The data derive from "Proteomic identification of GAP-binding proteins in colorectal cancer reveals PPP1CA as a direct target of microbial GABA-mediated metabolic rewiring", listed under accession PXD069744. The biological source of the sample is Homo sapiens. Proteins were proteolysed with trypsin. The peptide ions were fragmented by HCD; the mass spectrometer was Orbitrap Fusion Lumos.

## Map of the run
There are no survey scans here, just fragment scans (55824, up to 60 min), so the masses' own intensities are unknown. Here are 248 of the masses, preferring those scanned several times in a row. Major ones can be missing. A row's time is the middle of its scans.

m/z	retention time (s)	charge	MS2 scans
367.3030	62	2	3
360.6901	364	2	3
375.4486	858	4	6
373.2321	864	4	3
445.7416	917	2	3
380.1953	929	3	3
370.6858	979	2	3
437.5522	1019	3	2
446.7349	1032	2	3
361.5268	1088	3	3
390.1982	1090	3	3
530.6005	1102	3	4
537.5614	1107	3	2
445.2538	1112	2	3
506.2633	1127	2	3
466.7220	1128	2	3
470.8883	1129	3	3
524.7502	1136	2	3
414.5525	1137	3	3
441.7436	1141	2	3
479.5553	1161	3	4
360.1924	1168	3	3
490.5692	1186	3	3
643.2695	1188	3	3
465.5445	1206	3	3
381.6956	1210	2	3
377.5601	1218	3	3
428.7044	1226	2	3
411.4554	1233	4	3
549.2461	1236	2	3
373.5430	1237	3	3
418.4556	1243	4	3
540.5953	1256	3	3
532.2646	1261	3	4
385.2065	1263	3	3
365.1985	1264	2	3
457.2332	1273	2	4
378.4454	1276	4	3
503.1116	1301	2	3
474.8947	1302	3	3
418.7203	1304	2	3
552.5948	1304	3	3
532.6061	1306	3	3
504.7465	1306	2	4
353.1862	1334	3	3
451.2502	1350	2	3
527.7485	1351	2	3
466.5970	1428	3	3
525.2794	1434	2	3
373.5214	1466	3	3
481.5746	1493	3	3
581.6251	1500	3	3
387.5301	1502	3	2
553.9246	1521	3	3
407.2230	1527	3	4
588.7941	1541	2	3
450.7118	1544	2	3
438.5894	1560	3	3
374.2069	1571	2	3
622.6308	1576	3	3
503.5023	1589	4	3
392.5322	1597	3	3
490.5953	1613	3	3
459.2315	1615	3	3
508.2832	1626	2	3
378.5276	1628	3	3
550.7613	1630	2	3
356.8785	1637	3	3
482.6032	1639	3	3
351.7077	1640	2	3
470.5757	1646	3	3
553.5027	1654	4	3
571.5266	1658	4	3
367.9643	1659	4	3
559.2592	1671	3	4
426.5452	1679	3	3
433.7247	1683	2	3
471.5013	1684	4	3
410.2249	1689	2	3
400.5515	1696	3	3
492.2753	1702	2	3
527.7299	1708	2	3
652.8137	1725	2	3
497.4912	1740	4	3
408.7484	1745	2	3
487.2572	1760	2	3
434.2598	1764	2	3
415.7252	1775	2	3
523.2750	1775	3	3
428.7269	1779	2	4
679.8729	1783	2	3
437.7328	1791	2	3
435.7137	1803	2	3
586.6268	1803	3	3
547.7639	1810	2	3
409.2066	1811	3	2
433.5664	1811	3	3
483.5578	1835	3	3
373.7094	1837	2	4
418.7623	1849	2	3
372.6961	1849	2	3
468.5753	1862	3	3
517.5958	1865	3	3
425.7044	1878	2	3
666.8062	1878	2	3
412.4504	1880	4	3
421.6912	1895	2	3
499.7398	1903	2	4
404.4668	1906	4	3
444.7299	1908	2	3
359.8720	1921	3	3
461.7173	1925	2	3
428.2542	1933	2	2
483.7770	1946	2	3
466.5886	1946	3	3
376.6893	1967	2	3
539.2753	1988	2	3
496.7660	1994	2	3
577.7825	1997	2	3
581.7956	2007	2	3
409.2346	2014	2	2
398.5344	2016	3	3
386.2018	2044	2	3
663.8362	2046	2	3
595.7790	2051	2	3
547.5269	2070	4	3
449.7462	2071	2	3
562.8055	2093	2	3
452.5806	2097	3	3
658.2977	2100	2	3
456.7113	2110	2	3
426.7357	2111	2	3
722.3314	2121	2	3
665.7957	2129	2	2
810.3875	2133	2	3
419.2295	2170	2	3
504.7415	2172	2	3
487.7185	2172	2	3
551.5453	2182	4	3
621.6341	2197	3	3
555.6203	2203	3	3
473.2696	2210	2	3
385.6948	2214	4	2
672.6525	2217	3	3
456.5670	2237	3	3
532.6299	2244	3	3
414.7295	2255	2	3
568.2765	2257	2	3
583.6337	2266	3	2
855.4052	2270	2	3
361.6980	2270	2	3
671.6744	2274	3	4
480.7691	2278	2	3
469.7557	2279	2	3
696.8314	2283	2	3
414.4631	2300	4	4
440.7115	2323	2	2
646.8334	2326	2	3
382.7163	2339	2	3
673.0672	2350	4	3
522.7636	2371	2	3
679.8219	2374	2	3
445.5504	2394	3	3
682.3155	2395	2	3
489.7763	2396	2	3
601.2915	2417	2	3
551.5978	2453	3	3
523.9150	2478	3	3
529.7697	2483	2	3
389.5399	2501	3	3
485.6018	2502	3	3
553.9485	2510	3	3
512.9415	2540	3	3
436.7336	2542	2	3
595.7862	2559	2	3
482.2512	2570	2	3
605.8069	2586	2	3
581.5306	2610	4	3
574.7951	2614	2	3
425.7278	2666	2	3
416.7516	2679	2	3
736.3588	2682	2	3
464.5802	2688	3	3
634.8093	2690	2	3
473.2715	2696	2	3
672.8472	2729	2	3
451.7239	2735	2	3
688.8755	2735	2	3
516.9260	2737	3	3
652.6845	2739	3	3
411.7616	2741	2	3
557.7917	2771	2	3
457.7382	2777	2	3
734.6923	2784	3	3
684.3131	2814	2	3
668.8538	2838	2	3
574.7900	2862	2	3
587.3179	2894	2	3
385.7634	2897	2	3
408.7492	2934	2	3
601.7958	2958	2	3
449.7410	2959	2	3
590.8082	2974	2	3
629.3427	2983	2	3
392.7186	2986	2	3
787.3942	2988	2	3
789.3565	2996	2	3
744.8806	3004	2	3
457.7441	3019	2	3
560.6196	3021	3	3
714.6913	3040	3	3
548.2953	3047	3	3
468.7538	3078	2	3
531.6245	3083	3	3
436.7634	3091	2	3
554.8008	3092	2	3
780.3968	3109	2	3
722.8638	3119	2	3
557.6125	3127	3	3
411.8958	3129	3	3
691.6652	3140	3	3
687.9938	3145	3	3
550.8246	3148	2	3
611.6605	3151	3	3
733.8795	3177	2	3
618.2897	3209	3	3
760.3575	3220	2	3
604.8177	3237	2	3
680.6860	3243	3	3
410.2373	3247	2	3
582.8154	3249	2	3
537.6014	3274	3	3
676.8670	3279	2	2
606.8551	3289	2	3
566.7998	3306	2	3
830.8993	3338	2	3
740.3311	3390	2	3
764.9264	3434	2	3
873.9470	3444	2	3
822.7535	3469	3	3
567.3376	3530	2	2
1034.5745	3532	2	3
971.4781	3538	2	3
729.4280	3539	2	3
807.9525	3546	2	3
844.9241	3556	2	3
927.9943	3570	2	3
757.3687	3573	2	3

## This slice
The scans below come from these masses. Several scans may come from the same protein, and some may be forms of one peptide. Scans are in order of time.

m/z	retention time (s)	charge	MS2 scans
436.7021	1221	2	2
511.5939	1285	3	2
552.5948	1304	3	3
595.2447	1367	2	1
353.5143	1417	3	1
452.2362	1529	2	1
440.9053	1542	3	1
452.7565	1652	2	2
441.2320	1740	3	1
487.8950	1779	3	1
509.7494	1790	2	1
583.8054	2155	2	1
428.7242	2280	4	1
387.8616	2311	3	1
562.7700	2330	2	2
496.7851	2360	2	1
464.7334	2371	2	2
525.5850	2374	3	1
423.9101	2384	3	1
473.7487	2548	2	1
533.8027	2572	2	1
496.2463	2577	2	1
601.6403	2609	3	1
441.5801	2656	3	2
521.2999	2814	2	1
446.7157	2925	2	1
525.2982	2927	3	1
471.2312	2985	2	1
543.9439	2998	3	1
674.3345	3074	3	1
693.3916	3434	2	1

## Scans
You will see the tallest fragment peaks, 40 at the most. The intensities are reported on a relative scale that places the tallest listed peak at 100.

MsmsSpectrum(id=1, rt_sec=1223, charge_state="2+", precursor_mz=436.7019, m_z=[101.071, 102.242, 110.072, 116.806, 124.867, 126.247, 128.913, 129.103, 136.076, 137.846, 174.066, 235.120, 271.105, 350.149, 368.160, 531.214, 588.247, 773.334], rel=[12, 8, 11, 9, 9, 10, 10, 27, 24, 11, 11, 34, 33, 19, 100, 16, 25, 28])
Fragment annotation:
- immonium Q, 101.071
- immonium H, 110.072
- a2, 129.103
- immonium Y, 136.076
- int PH, 235.120
- y2, 271.105
- y3-18, 350.149
- y3, 368.160
- y4, 531.214
- y5, 588.247
- y7, 773.334
First choice: VGQGYPHD, high, 99%

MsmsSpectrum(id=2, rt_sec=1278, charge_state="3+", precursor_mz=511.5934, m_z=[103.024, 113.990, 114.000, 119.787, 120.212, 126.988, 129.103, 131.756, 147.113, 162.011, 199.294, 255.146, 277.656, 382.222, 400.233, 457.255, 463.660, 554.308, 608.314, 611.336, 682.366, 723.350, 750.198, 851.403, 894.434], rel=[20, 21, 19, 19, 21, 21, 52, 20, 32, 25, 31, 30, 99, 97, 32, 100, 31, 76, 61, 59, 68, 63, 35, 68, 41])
Fragment annotation:
- y2-17, 255.146
- y6^2+, 277.656
- b4, 382.222
- y4, 400.233
- y5, 457.255
- y6, 554.308
- b6, 608.314
- y7, 611.336
- y8, 682.366
- b7, 723.350
- b8, 851.403
First choice: RGPAPQ(+0.98)DQAGPGGAPR, fairly high, 95%

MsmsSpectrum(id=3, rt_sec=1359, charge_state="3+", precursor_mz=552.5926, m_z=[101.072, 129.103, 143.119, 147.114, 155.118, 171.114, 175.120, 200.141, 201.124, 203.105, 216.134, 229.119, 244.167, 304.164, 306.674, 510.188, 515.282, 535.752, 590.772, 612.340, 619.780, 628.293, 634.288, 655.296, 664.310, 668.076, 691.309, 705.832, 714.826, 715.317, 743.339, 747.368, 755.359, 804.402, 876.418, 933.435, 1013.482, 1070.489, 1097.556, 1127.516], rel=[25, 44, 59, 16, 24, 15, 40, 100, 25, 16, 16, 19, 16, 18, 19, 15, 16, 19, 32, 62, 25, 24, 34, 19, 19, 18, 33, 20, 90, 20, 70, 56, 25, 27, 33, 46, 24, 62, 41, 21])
Fragment annotation:
- immonium Q, 101.072
- a2, 143.119
- b2, 171.114
- y1, 175.120
- a3, 244.167
- y2, 304.164
- y8^2+, 535.752
- y10-17^2+, 619.780
- y10^2+, 628.293
- y5, 634.288
- y12^2+, 743.339
- y6, 747.368
- y7, 933.435
- y8, 1070.489
- y9, 1127.516
First choice: AVTEQGHE(+57.02)LSNEER, very low, 20%; AVTEQGH(+57.02)ELSNEER, very low, 15%; another sequence or form, medium, 65%

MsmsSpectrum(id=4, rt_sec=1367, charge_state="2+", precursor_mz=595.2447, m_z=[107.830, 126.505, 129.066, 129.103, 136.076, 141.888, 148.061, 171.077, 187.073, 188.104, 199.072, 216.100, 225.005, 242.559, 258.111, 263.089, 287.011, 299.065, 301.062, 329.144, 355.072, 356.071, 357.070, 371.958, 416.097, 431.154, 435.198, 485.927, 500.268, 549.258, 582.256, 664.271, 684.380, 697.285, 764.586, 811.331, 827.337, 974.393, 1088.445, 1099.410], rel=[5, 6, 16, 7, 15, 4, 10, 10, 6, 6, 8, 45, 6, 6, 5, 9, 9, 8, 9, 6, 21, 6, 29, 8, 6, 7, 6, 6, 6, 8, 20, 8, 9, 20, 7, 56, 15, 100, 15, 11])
Fragment annotation:
- immonium Y, 136.076
- y1, 148.061
- a2, 188.104
- b2-17, 199.072
- b2, 216.100
- y2, 263.089
- y4, 582.256
- y5, 697.285
- y6, 811.331
- y7, 974.393
- y8, 1088.445
First choice: TNYNDRYDE, high, 99%

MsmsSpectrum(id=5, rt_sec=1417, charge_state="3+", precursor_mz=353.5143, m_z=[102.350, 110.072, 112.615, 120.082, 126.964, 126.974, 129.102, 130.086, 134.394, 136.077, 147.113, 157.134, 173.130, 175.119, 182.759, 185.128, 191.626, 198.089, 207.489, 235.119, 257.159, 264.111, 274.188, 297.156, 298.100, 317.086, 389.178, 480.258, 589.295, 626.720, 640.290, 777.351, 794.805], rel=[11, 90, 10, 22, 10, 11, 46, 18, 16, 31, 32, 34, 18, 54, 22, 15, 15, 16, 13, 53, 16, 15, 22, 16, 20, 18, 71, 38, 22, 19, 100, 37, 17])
Fragment annotation:
- immonium H, 110.072
- immonium F, 120.082
- a2, 157.134
- y1, 175.119
- b2, 185.128
- int PH, 235.119
- int HC(+57.02), 298.100
- y6^2+, 389.178
- y4, 480.258
- y5, 640.290
- y6, 777.351
First choice: LAPHC(+57.02)SFAR, high, 99%

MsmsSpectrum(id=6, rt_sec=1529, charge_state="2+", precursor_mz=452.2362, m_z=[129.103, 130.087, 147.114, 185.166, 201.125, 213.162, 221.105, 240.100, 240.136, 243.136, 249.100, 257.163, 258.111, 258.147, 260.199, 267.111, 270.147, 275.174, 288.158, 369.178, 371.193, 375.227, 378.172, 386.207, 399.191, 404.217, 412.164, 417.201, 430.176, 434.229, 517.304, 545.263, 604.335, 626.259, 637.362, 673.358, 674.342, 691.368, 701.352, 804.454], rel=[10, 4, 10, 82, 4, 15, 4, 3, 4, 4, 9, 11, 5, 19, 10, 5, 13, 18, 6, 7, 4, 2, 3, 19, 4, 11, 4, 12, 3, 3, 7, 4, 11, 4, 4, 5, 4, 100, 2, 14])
Fragment annotation:
- y1-18, 129.103
- y1-17, 130.087
- y1, 147.114
- b2-18, 249.100
- y2, 260.199
- b2, 267.111
- y3, 375.227
- b3-18, 412.164
- b3, 430.176
- b5-18, 626.259
- y5, 637.362
First choice: EHYVDLK, fairly high, 90%

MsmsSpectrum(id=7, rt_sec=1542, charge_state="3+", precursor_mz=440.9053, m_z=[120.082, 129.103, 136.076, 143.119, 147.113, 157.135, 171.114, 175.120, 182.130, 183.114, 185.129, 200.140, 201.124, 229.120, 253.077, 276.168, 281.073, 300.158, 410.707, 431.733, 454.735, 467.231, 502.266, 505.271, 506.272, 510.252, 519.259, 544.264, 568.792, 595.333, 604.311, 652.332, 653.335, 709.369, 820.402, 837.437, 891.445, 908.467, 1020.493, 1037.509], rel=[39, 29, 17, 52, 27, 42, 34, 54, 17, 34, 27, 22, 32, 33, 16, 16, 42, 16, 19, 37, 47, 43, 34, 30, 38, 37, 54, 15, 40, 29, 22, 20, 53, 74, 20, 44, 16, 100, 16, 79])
Fragment annotation:
- immonium Y, 136.076
- int AV-28, 143.119
- a2, 157.135
- int AV, 171.114
- y1, 175.120
- b2, 185.129
- int VE-28, 201.124
- int VE, 229.120
- int AVE, 300.158
- y6-17^2+, 410.707
- y7^2+, 454.735
- y3, 467.231
- y8-18^2+, 510.252
- y8^2+, 519.259
- y9^2+, 568.792
- y4, 595.333
- y10^2+, 604.311
- y5, 709.369
- y6-17, 820.402
- y6, 837.437
- y7-17, 891.445
- y7, 908.467
- y8-17, 1020.493
- y8, 1037.509
First choice: IAVEAQNKYER, high, 99%

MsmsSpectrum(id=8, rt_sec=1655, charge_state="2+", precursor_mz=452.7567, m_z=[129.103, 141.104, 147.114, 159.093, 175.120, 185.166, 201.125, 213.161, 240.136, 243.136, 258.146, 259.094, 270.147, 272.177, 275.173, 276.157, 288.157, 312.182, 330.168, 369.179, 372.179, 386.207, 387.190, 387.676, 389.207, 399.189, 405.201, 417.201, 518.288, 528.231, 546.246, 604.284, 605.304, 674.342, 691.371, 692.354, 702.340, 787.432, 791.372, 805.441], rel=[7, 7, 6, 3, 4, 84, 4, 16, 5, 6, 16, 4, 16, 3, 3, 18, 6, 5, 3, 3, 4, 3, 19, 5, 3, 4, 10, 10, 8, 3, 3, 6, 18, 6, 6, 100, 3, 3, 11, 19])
Fragment annotation:
- y1-18, 129.103
- y1, 147.114
- a2, 185.166
- int IS, 201.125
- b2, 213.161
- int IE, 243.136
- y2-18, 258.146
- int EQ(+0.98), 259.094
- int ISS-18, 270.147
- y2, 276.157
- int ISS, 288.157
- int SIE, 330.168
- int IEQ(+0.98), 372.179
- y3-18, 387.190
- y3, 405.201
- int SSIE, 417.201
- y4, 518.288
- y6-18, 674.342
- y6, 692.354
- y7-18, 787.432
- y7, 805.441
First choice: VISSIEQ(+0.98)K, high, 98%

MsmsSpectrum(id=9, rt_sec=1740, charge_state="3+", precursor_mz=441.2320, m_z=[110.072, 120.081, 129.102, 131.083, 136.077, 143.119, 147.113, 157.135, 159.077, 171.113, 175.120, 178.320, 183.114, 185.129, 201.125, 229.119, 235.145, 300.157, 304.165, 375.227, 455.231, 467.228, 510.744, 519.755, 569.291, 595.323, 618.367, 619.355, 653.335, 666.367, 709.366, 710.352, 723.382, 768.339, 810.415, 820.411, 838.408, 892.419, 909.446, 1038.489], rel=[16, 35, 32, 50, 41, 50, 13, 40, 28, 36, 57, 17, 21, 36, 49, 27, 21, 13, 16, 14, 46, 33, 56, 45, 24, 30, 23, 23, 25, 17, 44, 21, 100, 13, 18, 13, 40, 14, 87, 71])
Relative to scan 7, this peptide measures about 0.98 Da heavier. The peaks in common include that scan's b2, y1, y3, y4 and y5. Moved by the same mass, divided by the ion's charge: that scan's y6 to 838.408, y7 to 909.446, y7^2+ to 455.231, y8 to 1038.489, y8^2+ to 519.755.
Fragment annotation:
- immonium Y, 136.077
- int AV-28, 143.119
- a2, 157.135
- int AV, 171.113
- y1, 175.120
- b2, 185.129
- int VE-28, 201.125
- int VE, 229.119
- int AVE, 300.157
- y2, 304.165
- y7^2+, 455.231
- y3, 467.228
- y8-18^2+, 510.744
- y8^2+, 519.755
- y9^2+, 569.291
- y4, 595.323
- y5, 709.366
- y6-18, 820.411
- y6, 838.408
- y7-17, 892.419
- y7, 909.446
- y8, 1038.489
First choice: IAVEAQ(+0.98)NKYER, medium, 70%; IAVEAQN(+0.98)KYER, very low, 25%

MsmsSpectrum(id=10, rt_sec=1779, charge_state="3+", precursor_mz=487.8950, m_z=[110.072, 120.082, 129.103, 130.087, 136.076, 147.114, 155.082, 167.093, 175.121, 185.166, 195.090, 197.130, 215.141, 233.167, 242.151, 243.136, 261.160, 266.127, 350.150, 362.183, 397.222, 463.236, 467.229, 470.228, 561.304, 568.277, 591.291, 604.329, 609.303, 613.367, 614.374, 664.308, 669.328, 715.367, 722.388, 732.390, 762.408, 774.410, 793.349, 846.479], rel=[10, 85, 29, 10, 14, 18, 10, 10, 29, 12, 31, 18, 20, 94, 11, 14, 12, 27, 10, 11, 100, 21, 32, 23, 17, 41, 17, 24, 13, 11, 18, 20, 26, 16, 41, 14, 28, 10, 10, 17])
Fragment annotation:
- immonium H, 110.072
- immonium Y, 136.076
- a2, 167.093
- y1, 175.121
- b2, 195.090
- y3, 467.229
- int PGSLD, 470.228
- y4, 568.277
- b7, 664.308
- y5, 669.328
- b8, 793.349
First choice: GHPGSLDETTYER, high, 99%

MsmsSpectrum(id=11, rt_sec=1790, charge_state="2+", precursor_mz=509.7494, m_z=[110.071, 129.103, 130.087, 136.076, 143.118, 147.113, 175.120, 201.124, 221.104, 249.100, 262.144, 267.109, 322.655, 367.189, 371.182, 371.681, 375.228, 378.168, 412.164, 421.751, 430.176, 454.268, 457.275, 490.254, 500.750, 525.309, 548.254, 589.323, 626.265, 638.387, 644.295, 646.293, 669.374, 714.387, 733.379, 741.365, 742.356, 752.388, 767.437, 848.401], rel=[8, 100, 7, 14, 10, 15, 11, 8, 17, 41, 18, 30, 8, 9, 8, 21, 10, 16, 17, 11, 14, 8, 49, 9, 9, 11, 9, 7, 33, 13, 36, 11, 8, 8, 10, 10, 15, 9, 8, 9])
Relative to scan 6, this peptide measures about 115.03 Da heavier. Shared peaks include scan 6's b2 and b3. Shifted by that mass: scan 6's y1 to 262.144 (y2 here), y2 to 375.228 (y3 here), y3 to 490.254 (y4 here), y5 to 752.388 (y6 here).
Fragment annotation:
- immonium H, 110.071
- immonium Y, 136.076
- b2-18, 249.100
- y2, 262.144
- b2, 267.109
- y3, 375.228
- int YVD, 378.168
- b3-18, 412.164
- b3, 430.176
- y4, 490.254
- y5, 589.323
- b5-18, 626.265
- y6, 752.388
First choice: EHYVDLKD, high, 99%

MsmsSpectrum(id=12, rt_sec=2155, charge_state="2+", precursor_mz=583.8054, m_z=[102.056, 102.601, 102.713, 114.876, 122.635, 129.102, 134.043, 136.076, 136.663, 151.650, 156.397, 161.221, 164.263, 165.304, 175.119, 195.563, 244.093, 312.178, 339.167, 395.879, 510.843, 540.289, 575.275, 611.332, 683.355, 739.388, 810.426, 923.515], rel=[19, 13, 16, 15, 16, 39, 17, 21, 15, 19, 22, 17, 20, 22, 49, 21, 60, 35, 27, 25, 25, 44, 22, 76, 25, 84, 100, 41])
Fragment annotation:
- a1, 102.056
- y1, 175.119
- b2, 244.093
- y2, 312.178
- b3-18, 339.167
- y4, 540.289
- y5, 611.332
- y6, 739.388
- y7, 810.426
- y8, 923.515
First choice: ENLAQAVEHR, high, 99%

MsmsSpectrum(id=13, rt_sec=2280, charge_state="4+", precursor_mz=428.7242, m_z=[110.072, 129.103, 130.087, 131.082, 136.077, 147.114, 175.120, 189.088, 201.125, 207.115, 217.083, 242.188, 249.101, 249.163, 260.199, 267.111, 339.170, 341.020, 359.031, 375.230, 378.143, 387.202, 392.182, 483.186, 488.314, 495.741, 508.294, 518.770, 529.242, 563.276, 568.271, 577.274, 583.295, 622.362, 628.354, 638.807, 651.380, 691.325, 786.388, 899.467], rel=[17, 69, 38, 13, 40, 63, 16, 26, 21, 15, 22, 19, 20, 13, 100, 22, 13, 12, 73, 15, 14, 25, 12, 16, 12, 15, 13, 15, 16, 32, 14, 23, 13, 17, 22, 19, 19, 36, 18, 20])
Fragment annotation:
- immonium H, 110.072
- y1-18, 129.103
- y1-17, 130.087
- a2, 131.082
- immonium Y, 136.077
- y1, 147.114
- y2-18, 242.188
- y2, 260.199
- y3, 375.230
- int SEEH, 483.186
- y4, 488.314
- int EHLK, 508.294
- y5, 651.380
- y7-18, 899.467
First choice: ASEEHLKQ(+0.98)HYIDLK, medium, 70%; ASEEHLKQHYIDLK with an M+1 precursor, very low, 5%; another sequence or form, very low, 25%

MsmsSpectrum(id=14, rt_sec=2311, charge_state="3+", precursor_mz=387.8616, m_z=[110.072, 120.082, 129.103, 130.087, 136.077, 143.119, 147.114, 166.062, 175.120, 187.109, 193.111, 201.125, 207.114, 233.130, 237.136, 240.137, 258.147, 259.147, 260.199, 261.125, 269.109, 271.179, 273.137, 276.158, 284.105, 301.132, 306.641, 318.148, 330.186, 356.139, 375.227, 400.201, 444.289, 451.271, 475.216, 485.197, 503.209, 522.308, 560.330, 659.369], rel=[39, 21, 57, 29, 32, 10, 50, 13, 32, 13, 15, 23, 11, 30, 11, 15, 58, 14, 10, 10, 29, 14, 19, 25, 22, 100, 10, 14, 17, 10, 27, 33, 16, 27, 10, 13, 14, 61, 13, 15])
Fragment annotation:
- immonium H, 110.072
- immonium F, 120.082
- immonium Y, 136.077
- y1, 175.120
- b2, 269.109
- y2-17, 271.179
- y5^2+, 330.186
- b3, 356.139
- y3, 451.271
- a4, 475.216
- b4-18, 485.197
- b4, 503.209
- y4, 522.308
- y5, 659.369
First choice: HMSFHAYIR, high, 99%

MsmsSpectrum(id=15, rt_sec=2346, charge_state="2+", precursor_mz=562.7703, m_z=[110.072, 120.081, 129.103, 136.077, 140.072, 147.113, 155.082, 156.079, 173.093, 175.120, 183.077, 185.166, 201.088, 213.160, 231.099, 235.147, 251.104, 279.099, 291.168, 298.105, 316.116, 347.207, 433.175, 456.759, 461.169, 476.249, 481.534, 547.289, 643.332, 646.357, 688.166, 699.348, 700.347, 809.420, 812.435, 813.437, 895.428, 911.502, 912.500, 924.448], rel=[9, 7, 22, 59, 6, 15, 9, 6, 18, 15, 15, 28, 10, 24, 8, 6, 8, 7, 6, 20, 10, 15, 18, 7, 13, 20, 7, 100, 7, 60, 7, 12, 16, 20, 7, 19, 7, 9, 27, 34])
Fragment annotation:
- immonium Y, 136.077
- a2, 173.093
- y1, 175.120
- b2-18, 183.077
- b2, 201.088
- int DY-28, 251.104
- int DY, 279.099
- b3-18, 298.105
- b3, 316.116
- y3, 347.207
- b4-18, 461.169
- y4, 476.249
- y5, 547.289
- y6, 646.357
- y7, 809.420
- y8, 924.448
First choice: EADYVAQ(+0.98)ATR, high, 99%

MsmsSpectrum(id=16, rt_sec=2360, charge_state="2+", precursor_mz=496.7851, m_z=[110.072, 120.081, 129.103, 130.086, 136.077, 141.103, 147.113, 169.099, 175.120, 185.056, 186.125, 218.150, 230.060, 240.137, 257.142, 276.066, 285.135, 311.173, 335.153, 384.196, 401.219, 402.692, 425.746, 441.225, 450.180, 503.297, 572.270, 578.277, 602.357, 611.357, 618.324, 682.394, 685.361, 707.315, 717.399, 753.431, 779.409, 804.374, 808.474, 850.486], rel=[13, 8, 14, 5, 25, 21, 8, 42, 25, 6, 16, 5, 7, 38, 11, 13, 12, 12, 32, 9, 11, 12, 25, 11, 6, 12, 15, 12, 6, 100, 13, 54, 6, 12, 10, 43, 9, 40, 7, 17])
Fragment annotation:
- int AP-28, 141.103
- int AP, 169.099
- y1, 175.120
- b3, 240.137
- b4, 311.173
- y3, 401.219
- y8^2+, 425.746
- y5, 611.357
- y6, 682.394
- y7, 753.431
- y8, 850.486
First choice: AAPAAPLPER, high, 99%

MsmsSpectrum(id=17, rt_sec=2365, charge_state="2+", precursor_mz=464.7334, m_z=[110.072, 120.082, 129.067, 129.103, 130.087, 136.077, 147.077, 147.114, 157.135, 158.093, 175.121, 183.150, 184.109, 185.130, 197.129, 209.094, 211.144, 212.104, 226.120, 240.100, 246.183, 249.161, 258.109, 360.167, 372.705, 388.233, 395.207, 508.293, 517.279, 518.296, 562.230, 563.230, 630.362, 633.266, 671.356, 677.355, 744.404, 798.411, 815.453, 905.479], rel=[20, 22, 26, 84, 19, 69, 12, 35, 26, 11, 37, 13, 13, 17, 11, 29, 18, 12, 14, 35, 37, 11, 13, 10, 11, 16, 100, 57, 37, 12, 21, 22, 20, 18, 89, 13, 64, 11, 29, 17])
Fragment annotation:
- immonium Y, 136.077
- y1-17, 158.093
- y1, 175.121
- b2-18, 240.100
- b2, 258.109
- y3, 395.207
- y4, 508.293
- y5, 671.356
First choice: EQYLGYR, high, 98%

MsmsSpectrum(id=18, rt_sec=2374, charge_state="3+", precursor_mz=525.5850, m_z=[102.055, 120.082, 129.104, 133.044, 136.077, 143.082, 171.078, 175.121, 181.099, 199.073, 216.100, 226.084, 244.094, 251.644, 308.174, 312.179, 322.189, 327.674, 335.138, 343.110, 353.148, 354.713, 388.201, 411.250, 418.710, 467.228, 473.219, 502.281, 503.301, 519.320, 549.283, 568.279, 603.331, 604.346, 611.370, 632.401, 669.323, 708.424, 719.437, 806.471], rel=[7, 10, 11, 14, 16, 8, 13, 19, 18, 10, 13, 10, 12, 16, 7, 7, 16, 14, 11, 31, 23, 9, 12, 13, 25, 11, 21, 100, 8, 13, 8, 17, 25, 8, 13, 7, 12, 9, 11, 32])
Compared with scan 10, this peptide measures about 113.07 Da heavier. Shared peaks include that scan's y1, y3, y4 and y5.
Fragment annotation:
- immonium E, 102.055
- immonium Y, 136.077
- y1, 175.121
- b3, 308.174
- y3, 467.228
- b6, 549.283
- y4, 568.279
- y5, 669.323
First choice: LGHPGSLDETTYER, fairly high, 85%; another sequence or form, very low, 15%

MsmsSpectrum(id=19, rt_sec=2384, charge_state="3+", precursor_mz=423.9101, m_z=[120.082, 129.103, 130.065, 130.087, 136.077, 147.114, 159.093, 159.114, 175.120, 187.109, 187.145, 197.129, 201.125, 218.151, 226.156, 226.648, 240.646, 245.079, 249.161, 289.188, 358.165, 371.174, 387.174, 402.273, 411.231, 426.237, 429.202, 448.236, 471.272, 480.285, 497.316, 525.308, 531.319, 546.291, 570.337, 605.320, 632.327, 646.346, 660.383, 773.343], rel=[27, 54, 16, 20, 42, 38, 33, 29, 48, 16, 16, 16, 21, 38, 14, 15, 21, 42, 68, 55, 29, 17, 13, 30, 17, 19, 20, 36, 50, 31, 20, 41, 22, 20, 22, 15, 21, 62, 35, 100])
Fragment annotation:
- y1-18, 129.103
- y1-17, 130.087
- y1, 147.114
- y2-17, 201.125
- y2, 218.151
- b2, 226.156
- y3, 289.188
- int DEI, 358.165
- y4, 402.273
- b4, 426.237
- int DEIA, 429.202
- b5, 525.308
- y5, 531.319
- y6, 646.346
First choice: PKAEVVDEIAAK, high, 99%

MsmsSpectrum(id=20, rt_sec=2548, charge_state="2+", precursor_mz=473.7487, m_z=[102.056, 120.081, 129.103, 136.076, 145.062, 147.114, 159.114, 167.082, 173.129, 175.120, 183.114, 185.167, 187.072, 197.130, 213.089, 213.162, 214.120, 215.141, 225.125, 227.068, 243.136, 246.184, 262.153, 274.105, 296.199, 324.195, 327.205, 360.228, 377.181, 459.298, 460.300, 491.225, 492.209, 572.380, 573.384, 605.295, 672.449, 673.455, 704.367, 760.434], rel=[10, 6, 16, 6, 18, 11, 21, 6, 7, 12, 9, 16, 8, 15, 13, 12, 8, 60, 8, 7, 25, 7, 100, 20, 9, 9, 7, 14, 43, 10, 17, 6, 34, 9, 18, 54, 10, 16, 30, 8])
Fragment annotation:
- a1, 102.056
- y1, 175.120
- int LV-28, 185.167
- int LV, 213.162
- a2, 215.141
- b2-18, 225.125
- b2, 243.136
- y2, 262.153
- b3-18, 324.195
- y3, 377.181
- y4, 492.209
- y5, 605.295
- y6, 704.367
First choice: ELVLDN(+0.98)SR, high, 99%

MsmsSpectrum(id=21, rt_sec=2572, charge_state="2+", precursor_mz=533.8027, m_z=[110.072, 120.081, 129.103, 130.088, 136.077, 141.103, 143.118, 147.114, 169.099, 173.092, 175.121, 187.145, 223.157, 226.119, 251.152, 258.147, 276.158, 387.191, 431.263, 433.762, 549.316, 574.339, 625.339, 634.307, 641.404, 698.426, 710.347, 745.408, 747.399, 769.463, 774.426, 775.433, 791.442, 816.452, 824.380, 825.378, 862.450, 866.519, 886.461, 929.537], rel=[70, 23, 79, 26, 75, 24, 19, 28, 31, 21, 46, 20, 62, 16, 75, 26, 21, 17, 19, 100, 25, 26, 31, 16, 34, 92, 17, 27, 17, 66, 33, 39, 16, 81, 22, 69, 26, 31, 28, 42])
Fragment annotation:
- immonium H, 110.072
- y1-18, 129.103
- y1-17, 130.088
- y1, 147.114
- a2, 223.157
- b2, 251.152
- y2-18, 258.147
- y2, 276.158
- y3-18, 387.191
- b5, 549.316
- y6, 745.408
- b7-17, 774.426
- b7, 791.442
- y7, 816.452
- y8, 929.537
First choice: HLALNLQ(+0.98)EK, fairly high, 90%; HLALN(+0.98)LQEK, very low, 5%

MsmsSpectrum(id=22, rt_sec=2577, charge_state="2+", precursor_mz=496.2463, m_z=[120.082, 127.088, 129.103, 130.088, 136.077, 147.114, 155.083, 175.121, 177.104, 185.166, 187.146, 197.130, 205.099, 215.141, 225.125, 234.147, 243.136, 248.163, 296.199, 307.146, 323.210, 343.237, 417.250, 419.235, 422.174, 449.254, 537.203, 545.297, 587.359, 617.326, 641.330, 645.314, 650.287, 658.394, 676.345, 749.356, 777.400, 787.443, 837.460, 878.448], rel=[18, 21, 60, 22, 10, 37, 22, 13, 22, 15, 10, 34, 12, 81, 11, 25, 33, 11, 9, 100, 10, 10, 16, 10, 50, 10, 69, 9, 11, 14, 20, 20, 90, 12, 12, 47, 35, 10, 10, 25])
Fragment annotation:
- y1-18, 129.103
- y1-17, 130.088
- y1, 147.114
- a2, 215.141
- b2-18, 225.125
- b2, 243.136
- y2, 307.146
- y3, 422.174
- y4, 537.203
- y5, 650.287
- y6, 749.356
First choice: ELVLDN(+0.98)C(+57.02)K, high, 99%

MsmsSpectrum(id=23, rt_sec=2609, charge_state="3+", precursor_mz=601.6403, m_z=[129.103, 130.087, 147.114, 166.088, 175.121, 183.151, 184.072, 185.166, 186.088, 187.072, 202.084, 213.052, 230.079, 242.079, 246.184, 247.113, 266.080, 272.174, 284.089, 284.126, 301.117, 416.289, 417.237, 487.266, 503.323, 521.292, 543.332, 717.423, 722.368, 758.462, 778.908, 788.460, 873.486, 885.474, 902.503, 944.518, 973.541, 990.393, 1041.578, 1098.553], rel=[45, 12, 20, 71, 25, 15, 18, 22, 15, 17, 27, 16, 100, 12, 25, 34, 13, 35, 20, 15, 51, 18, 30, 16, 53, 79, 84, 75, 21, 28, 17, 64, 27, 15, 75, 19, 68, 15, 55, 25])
Fragment annotation:
- y1, 175.121
- b2, 247.113
- int N(+0.98)PA, 284.126
- y10^2+, 521.292
- y5, 543.332
- y14^2+, 722.368
- y7, 758.462
- y15^2+, 778.908
- y8, 873.486
- y9, 944.518
- y10, 1041.578
First choice: VM(+15.99)LGETN(+0.98)PADSKPGTIR, fairly high, 90%

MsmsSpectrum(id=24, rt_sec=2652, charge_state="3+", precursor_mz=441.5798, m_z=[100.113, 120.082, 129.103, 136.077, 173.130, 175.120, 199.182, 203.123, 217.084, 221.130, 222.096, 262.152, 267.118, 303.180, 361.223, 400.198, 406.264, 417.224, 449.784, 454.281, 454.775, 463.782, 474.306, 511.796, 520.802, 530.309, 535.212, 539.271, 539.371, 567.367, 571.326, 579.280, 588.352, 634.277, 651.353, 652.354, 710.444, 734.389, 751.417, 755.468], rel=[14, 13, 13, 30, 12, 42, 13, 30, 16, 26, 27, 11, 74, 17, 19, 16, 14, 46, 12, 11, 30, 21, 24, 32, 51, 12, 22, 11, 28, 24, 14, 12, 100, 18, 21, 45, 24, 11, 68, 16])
Fragment annotation: -
First choice: not identified

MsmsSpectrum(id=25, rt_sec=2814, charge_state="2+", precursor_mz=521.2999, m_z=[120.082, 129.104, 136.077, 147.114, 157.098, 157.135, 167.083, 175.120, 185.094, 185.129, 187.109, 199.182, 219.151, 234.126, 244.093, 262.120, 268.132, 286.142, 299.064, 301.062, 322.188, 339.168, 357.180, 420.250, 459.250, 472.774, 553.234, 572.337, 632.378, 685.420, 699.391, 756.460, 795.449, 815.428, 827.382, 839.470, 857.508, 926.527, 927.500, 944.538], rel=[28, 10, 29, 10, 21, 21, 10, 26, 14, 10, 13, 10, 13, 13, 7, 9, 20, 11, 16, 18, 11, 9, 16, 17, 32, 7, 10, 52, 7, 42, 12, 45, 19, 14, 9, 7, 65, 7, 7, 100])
Fragment annotation:
- immonium F, 120.082
- a2, 157.098
- int AI-28, 157.135
- b2-18, 167.083
- y1, 175.120
- b2, 185.094
- int AI, 185.129
- b3-18, 268.132
- b3, 286.142
- y2, 322.188
- b4-18, 339.168
- b4, 357.180
- y7-18^2+, 420.250
- y3, 459.250
- y8^2+, 472.774
- y4, 572.337
- y5, 685.420
- y6, 756.460
- y7, 857.508
- y8-18, 926.527
- y8, 944.538
First choice: PSTAILHFR, high, 99%

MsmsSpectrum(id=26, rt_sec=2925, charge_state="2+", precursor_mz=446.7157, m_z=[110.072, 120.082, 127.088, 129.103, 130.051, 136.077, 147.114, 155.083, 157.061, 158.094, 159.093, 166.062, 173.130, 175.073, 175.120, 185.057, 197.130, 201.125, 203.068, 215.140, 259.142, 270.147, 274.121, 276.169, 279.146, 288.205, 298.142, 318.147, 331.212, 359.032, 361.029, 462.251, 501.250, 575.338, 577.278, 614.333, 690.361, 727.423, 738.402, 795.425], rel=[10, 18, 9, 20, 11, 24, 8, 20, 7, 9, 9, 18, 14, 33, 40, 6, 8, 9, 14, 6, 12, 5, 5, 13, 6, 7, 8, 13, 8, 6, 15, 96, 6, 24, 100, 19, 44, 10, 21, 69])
Fragment annotation:
- y1-17, 158.094
- immonium W, 159.093
- int SL-28, 173.130
- a2, 175.073
- y1, 175.120
- b2-18, 185.057
- int SL, 201.125
- b2, 203.068
- y2-17, 259.142
- y2, 276.169
- b3-18, 298.142
- y3, 462.251
- y4, 577.278
- y5, 690.361
First choice: DSLDWTR, high, 99%

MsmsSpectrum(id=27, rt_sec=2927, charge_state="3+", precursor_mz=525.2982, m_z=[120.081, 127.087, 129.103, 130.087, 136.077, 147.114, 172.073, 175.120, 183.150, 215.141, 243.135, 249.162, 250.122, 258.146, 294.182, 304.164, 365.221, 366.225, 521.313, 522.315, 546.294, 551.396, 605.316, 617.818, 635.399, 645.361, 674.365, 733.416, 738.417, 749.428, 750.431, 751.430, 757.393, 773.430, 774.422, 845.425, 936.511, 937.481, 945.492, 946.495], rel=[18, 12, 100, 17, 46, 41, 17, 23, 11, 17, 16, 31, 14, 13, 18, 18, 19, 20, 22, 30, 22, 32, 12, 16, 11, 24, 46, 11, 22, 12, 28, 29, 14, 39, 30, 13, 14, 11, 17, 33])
Fragment annotation:
- y1-18, 129.103
- y1-17, 130.087
- y1, 147.114
- y2-18, 258.146
- y5, 605.316
- y6, 733.416
First choice: VKLEEQ(+0.98)LKETVEK, medium, 70%; another sequence or form, very low, 30%

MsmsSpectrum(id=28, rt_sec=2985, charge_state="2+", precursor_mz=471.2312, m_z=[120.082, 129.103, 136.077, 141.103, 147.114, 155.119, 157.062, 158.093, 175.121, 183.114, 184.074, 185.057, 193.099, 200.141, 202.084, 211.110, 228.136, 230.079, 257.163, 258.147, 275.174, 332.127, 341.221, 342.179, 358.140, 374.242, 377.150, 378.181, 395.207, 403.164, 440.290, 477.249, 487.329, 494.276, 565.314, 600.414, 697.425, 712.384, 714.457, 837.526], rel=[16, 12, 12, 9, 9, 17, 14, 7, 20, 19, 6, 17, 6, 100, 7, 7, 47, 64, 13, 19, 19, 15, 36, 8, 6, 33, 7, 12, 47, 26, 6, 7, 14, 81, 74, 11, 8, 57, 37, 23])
Fragment annotation:
- immonium F, 120.082
- immonium Y, 136.077
- y1-17, 158.093
- y1, 175.121
- a2, 202.084
- int AVG, 228.136
- b2, 230.079
- b3, 377.150
- y3-17, 378.181
- y3, 395.207
- y4-17, 477.249
- y4, 494.276
- y5, 565.314
- y6, 712.384
First choice: N(+0.98)NFAVGYR, low, 55%; NN(+0.98)FAVGYR, low, 45%

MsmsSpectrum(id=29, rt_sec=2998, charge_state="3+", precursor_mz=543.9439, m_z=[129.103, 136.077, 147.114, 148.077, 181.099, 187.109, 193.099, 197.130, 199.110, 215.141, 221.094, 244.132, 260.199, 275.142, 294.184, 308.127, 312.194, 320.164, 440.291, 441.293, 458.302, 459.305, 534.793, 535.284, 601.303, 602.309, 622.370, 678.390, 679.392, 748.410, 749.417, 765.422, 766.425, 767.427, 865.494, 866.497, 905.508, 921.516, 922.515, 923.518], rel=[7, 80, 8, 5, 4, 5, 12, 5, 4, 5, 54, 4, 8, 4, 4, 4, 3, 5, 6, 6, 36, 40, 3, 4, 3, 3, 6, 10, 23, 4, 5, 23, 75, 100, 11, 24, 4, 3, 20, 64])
Fragment annotation:
- y1-18, 129.103
- y1, 147.114
- a2, 215.141
First choice: EISSAAAHSQPFAWK, low, 60%; another sequence or form, low, 40%

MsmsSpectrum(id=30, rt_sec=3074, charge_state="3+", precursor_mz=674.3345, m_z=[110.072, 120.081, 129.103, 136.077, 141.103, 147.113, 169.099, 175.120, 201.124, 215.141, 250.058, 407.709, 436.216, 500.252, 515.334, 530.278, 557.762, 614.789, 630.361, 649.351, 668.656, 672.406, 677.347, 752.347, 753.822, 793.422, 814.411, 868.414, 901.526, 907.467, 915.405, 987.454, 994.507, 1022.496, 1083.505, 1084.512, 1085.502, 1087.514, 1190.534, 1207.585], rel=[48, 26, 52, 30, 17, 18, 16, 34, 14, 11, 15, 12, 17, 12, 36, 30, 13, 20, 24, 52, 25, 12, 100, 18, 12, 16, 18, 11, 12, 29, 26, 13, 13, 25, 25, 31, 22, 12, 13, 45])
Fragment annotation:
- immonium H, 110.072
- immonium F, 120.081
- immonium Y, 136.077
- y1, 175.120
- b6^2+, 407.709
- b7^2+, 436.216
- b8^2+, 500.252
- y4, 515.334
- b4, 530.278
- b9^2+, 557.762
- b10^2+, 614.789
- y5, 630.361
- a5, 649.351
- p-17^3+, 668.656
- b5, 677.347
- b12^2+, 753.822
- y6, 793.422
- b6, 814.411
- y14^2+, 868.414
- y7, 907.467
- b15-17^2+, 915.405
- y8, 1022.496
- y10-17, 1190.534
- y10, 1207.585
First choice: REPFFHGQDNYDQLVR, high, 99%

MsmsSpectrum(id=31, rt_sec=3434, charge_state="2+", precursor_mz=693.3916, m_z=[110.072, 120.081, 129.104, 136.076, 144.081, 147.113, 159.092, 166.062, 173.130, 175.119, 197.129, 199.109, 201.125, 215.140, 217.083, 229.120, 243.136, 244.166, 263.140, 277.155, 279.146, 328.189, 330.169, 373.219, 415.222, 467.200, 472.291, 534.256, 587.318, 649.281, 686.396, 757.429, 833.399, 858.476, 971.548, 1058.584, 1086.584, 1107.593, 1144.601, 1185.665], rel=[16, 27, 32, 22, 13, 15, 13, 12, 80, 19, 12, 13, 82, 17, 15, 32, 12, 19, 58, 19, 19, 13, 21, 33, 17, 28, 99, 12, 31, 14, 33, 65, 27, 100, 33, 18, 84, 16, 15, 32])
Fragment annotation:
- a2, 173.130
- y1, 175.119
- int VP, 197.129
- int PT, 199.109
- b2, 201.125
- int LT, 215.140
- int DL, 229.120
- int LVD, 328.189
- int DLT, 330.169
- y3, 373.219
- b4, 415.222
- y4, 472.291
- y5, 587.318
- y6, 686.396
- y7, 757.429
- y8, 858.476
- y9, 971.548
- y10, 1086.584
- y11, 1185.665
First choice: SLVDLTAVDVPTR, high, 99%

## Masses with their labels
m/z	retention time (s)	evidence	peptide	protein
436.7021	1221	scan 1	VGQGYPHD	UBE2M
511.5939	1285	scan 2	RGPAPQ(+0.98)DQAGPGGAPR	CLPTM1
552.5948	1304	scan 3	AVTEQGHE(+57.02)LSNEER (only a guess)	YWHAB, if the peptide is right
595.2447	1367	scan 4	TNYNDRYDE	RPL7A
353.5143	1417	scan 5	LAPHC(+57.02)SFAR	TMEM161A
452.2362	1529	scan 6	EHYVDLK	NME2 (or a close relative)
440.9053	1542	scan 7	IAVEAQNKYER	TPR
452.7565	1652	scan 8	VISSIEQ(+0.98)K	YWHAB (or a close relative)
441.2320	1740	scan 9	IAVEAQ(+0.98)NKYER (site uncertain)	TPR
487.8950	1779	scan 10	GHPGSLDETTYER	FXN
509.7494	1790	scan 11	EHYVDLKD	NME2 (or a close relative)
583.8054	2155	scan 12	ENLAQAVEHR	GOLGB1
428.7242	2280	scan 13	ASEEHLKQ(+0.98)HYIDLK (uncertain)	NME2 (or a close relative), if the peptide is right
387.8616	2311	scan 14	HMSFHAYIR	NPLOC4
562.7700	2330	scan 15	EADYVAQ(+0.98)ATR	HEBP1
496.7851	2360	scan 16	AAPAAPLPER	SLC29A1
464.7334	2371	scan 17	EQYLGYR	NUP58
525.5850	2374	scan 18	LGHPGSLDETTYER	FXN
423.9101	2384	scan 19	PKAEVVDEIAAK	NPLOC4
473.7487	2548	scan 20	ELVLDN(+0.98)SR	ANP32A
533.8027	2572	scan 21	HLALNLQ(+0.98)EK (site uncertain)	SMC1A
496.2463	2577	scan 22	ELVLDN(+0.98)C(+57.02)K	ANP32B
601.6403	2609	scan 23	VM(+15.99)LGETN(+0.98)PADSKPGTIR	NME2 (or a close relative)
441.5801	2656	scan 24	unlabelled	-
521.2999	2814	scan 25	PSTAILHFR	MGST1
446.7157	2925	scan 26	DSLDWTR	JMJD6
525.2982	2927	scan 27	VKLEEQ(+0.98)LKETVEK (uncertain)	GRPEL1, if the peptide is right
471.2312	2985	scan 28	N(+0.98)NFAVGYR (site uncertain)	VDAC2
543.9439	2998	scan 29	EISSAAAHSQPFAWK (uncertain)	GEMIN4, if the peptide is right
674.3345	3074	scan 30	REPFFHGQDNYDQLVR	CSNK2A2
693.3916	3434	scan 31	SLVDLTAVDVPTR	NDUFS3

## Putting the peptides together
- Scans 6, 11 and 23: 3 peptides of Isoform 3 of Nucleoside diphosphate kinase B (NME2, P22392-2). These scans cover residues 50-57 and 89-105 of its 267 residues. Each could also come from a close relative. Scan 13 may belong here too.
- Scans 10 and 18: 2 peptides of Frataxin, mitochondrial (FXN, Q16595). These scans cover residues 84-97 of its 210 residues.
- Scans 14 and 19: 2 peptides of Nuclear protein localization protein 4 homolog (NPLOC4, Q8TAT6). These scans cover residues 161-169 and 291-302 of its 608 residues.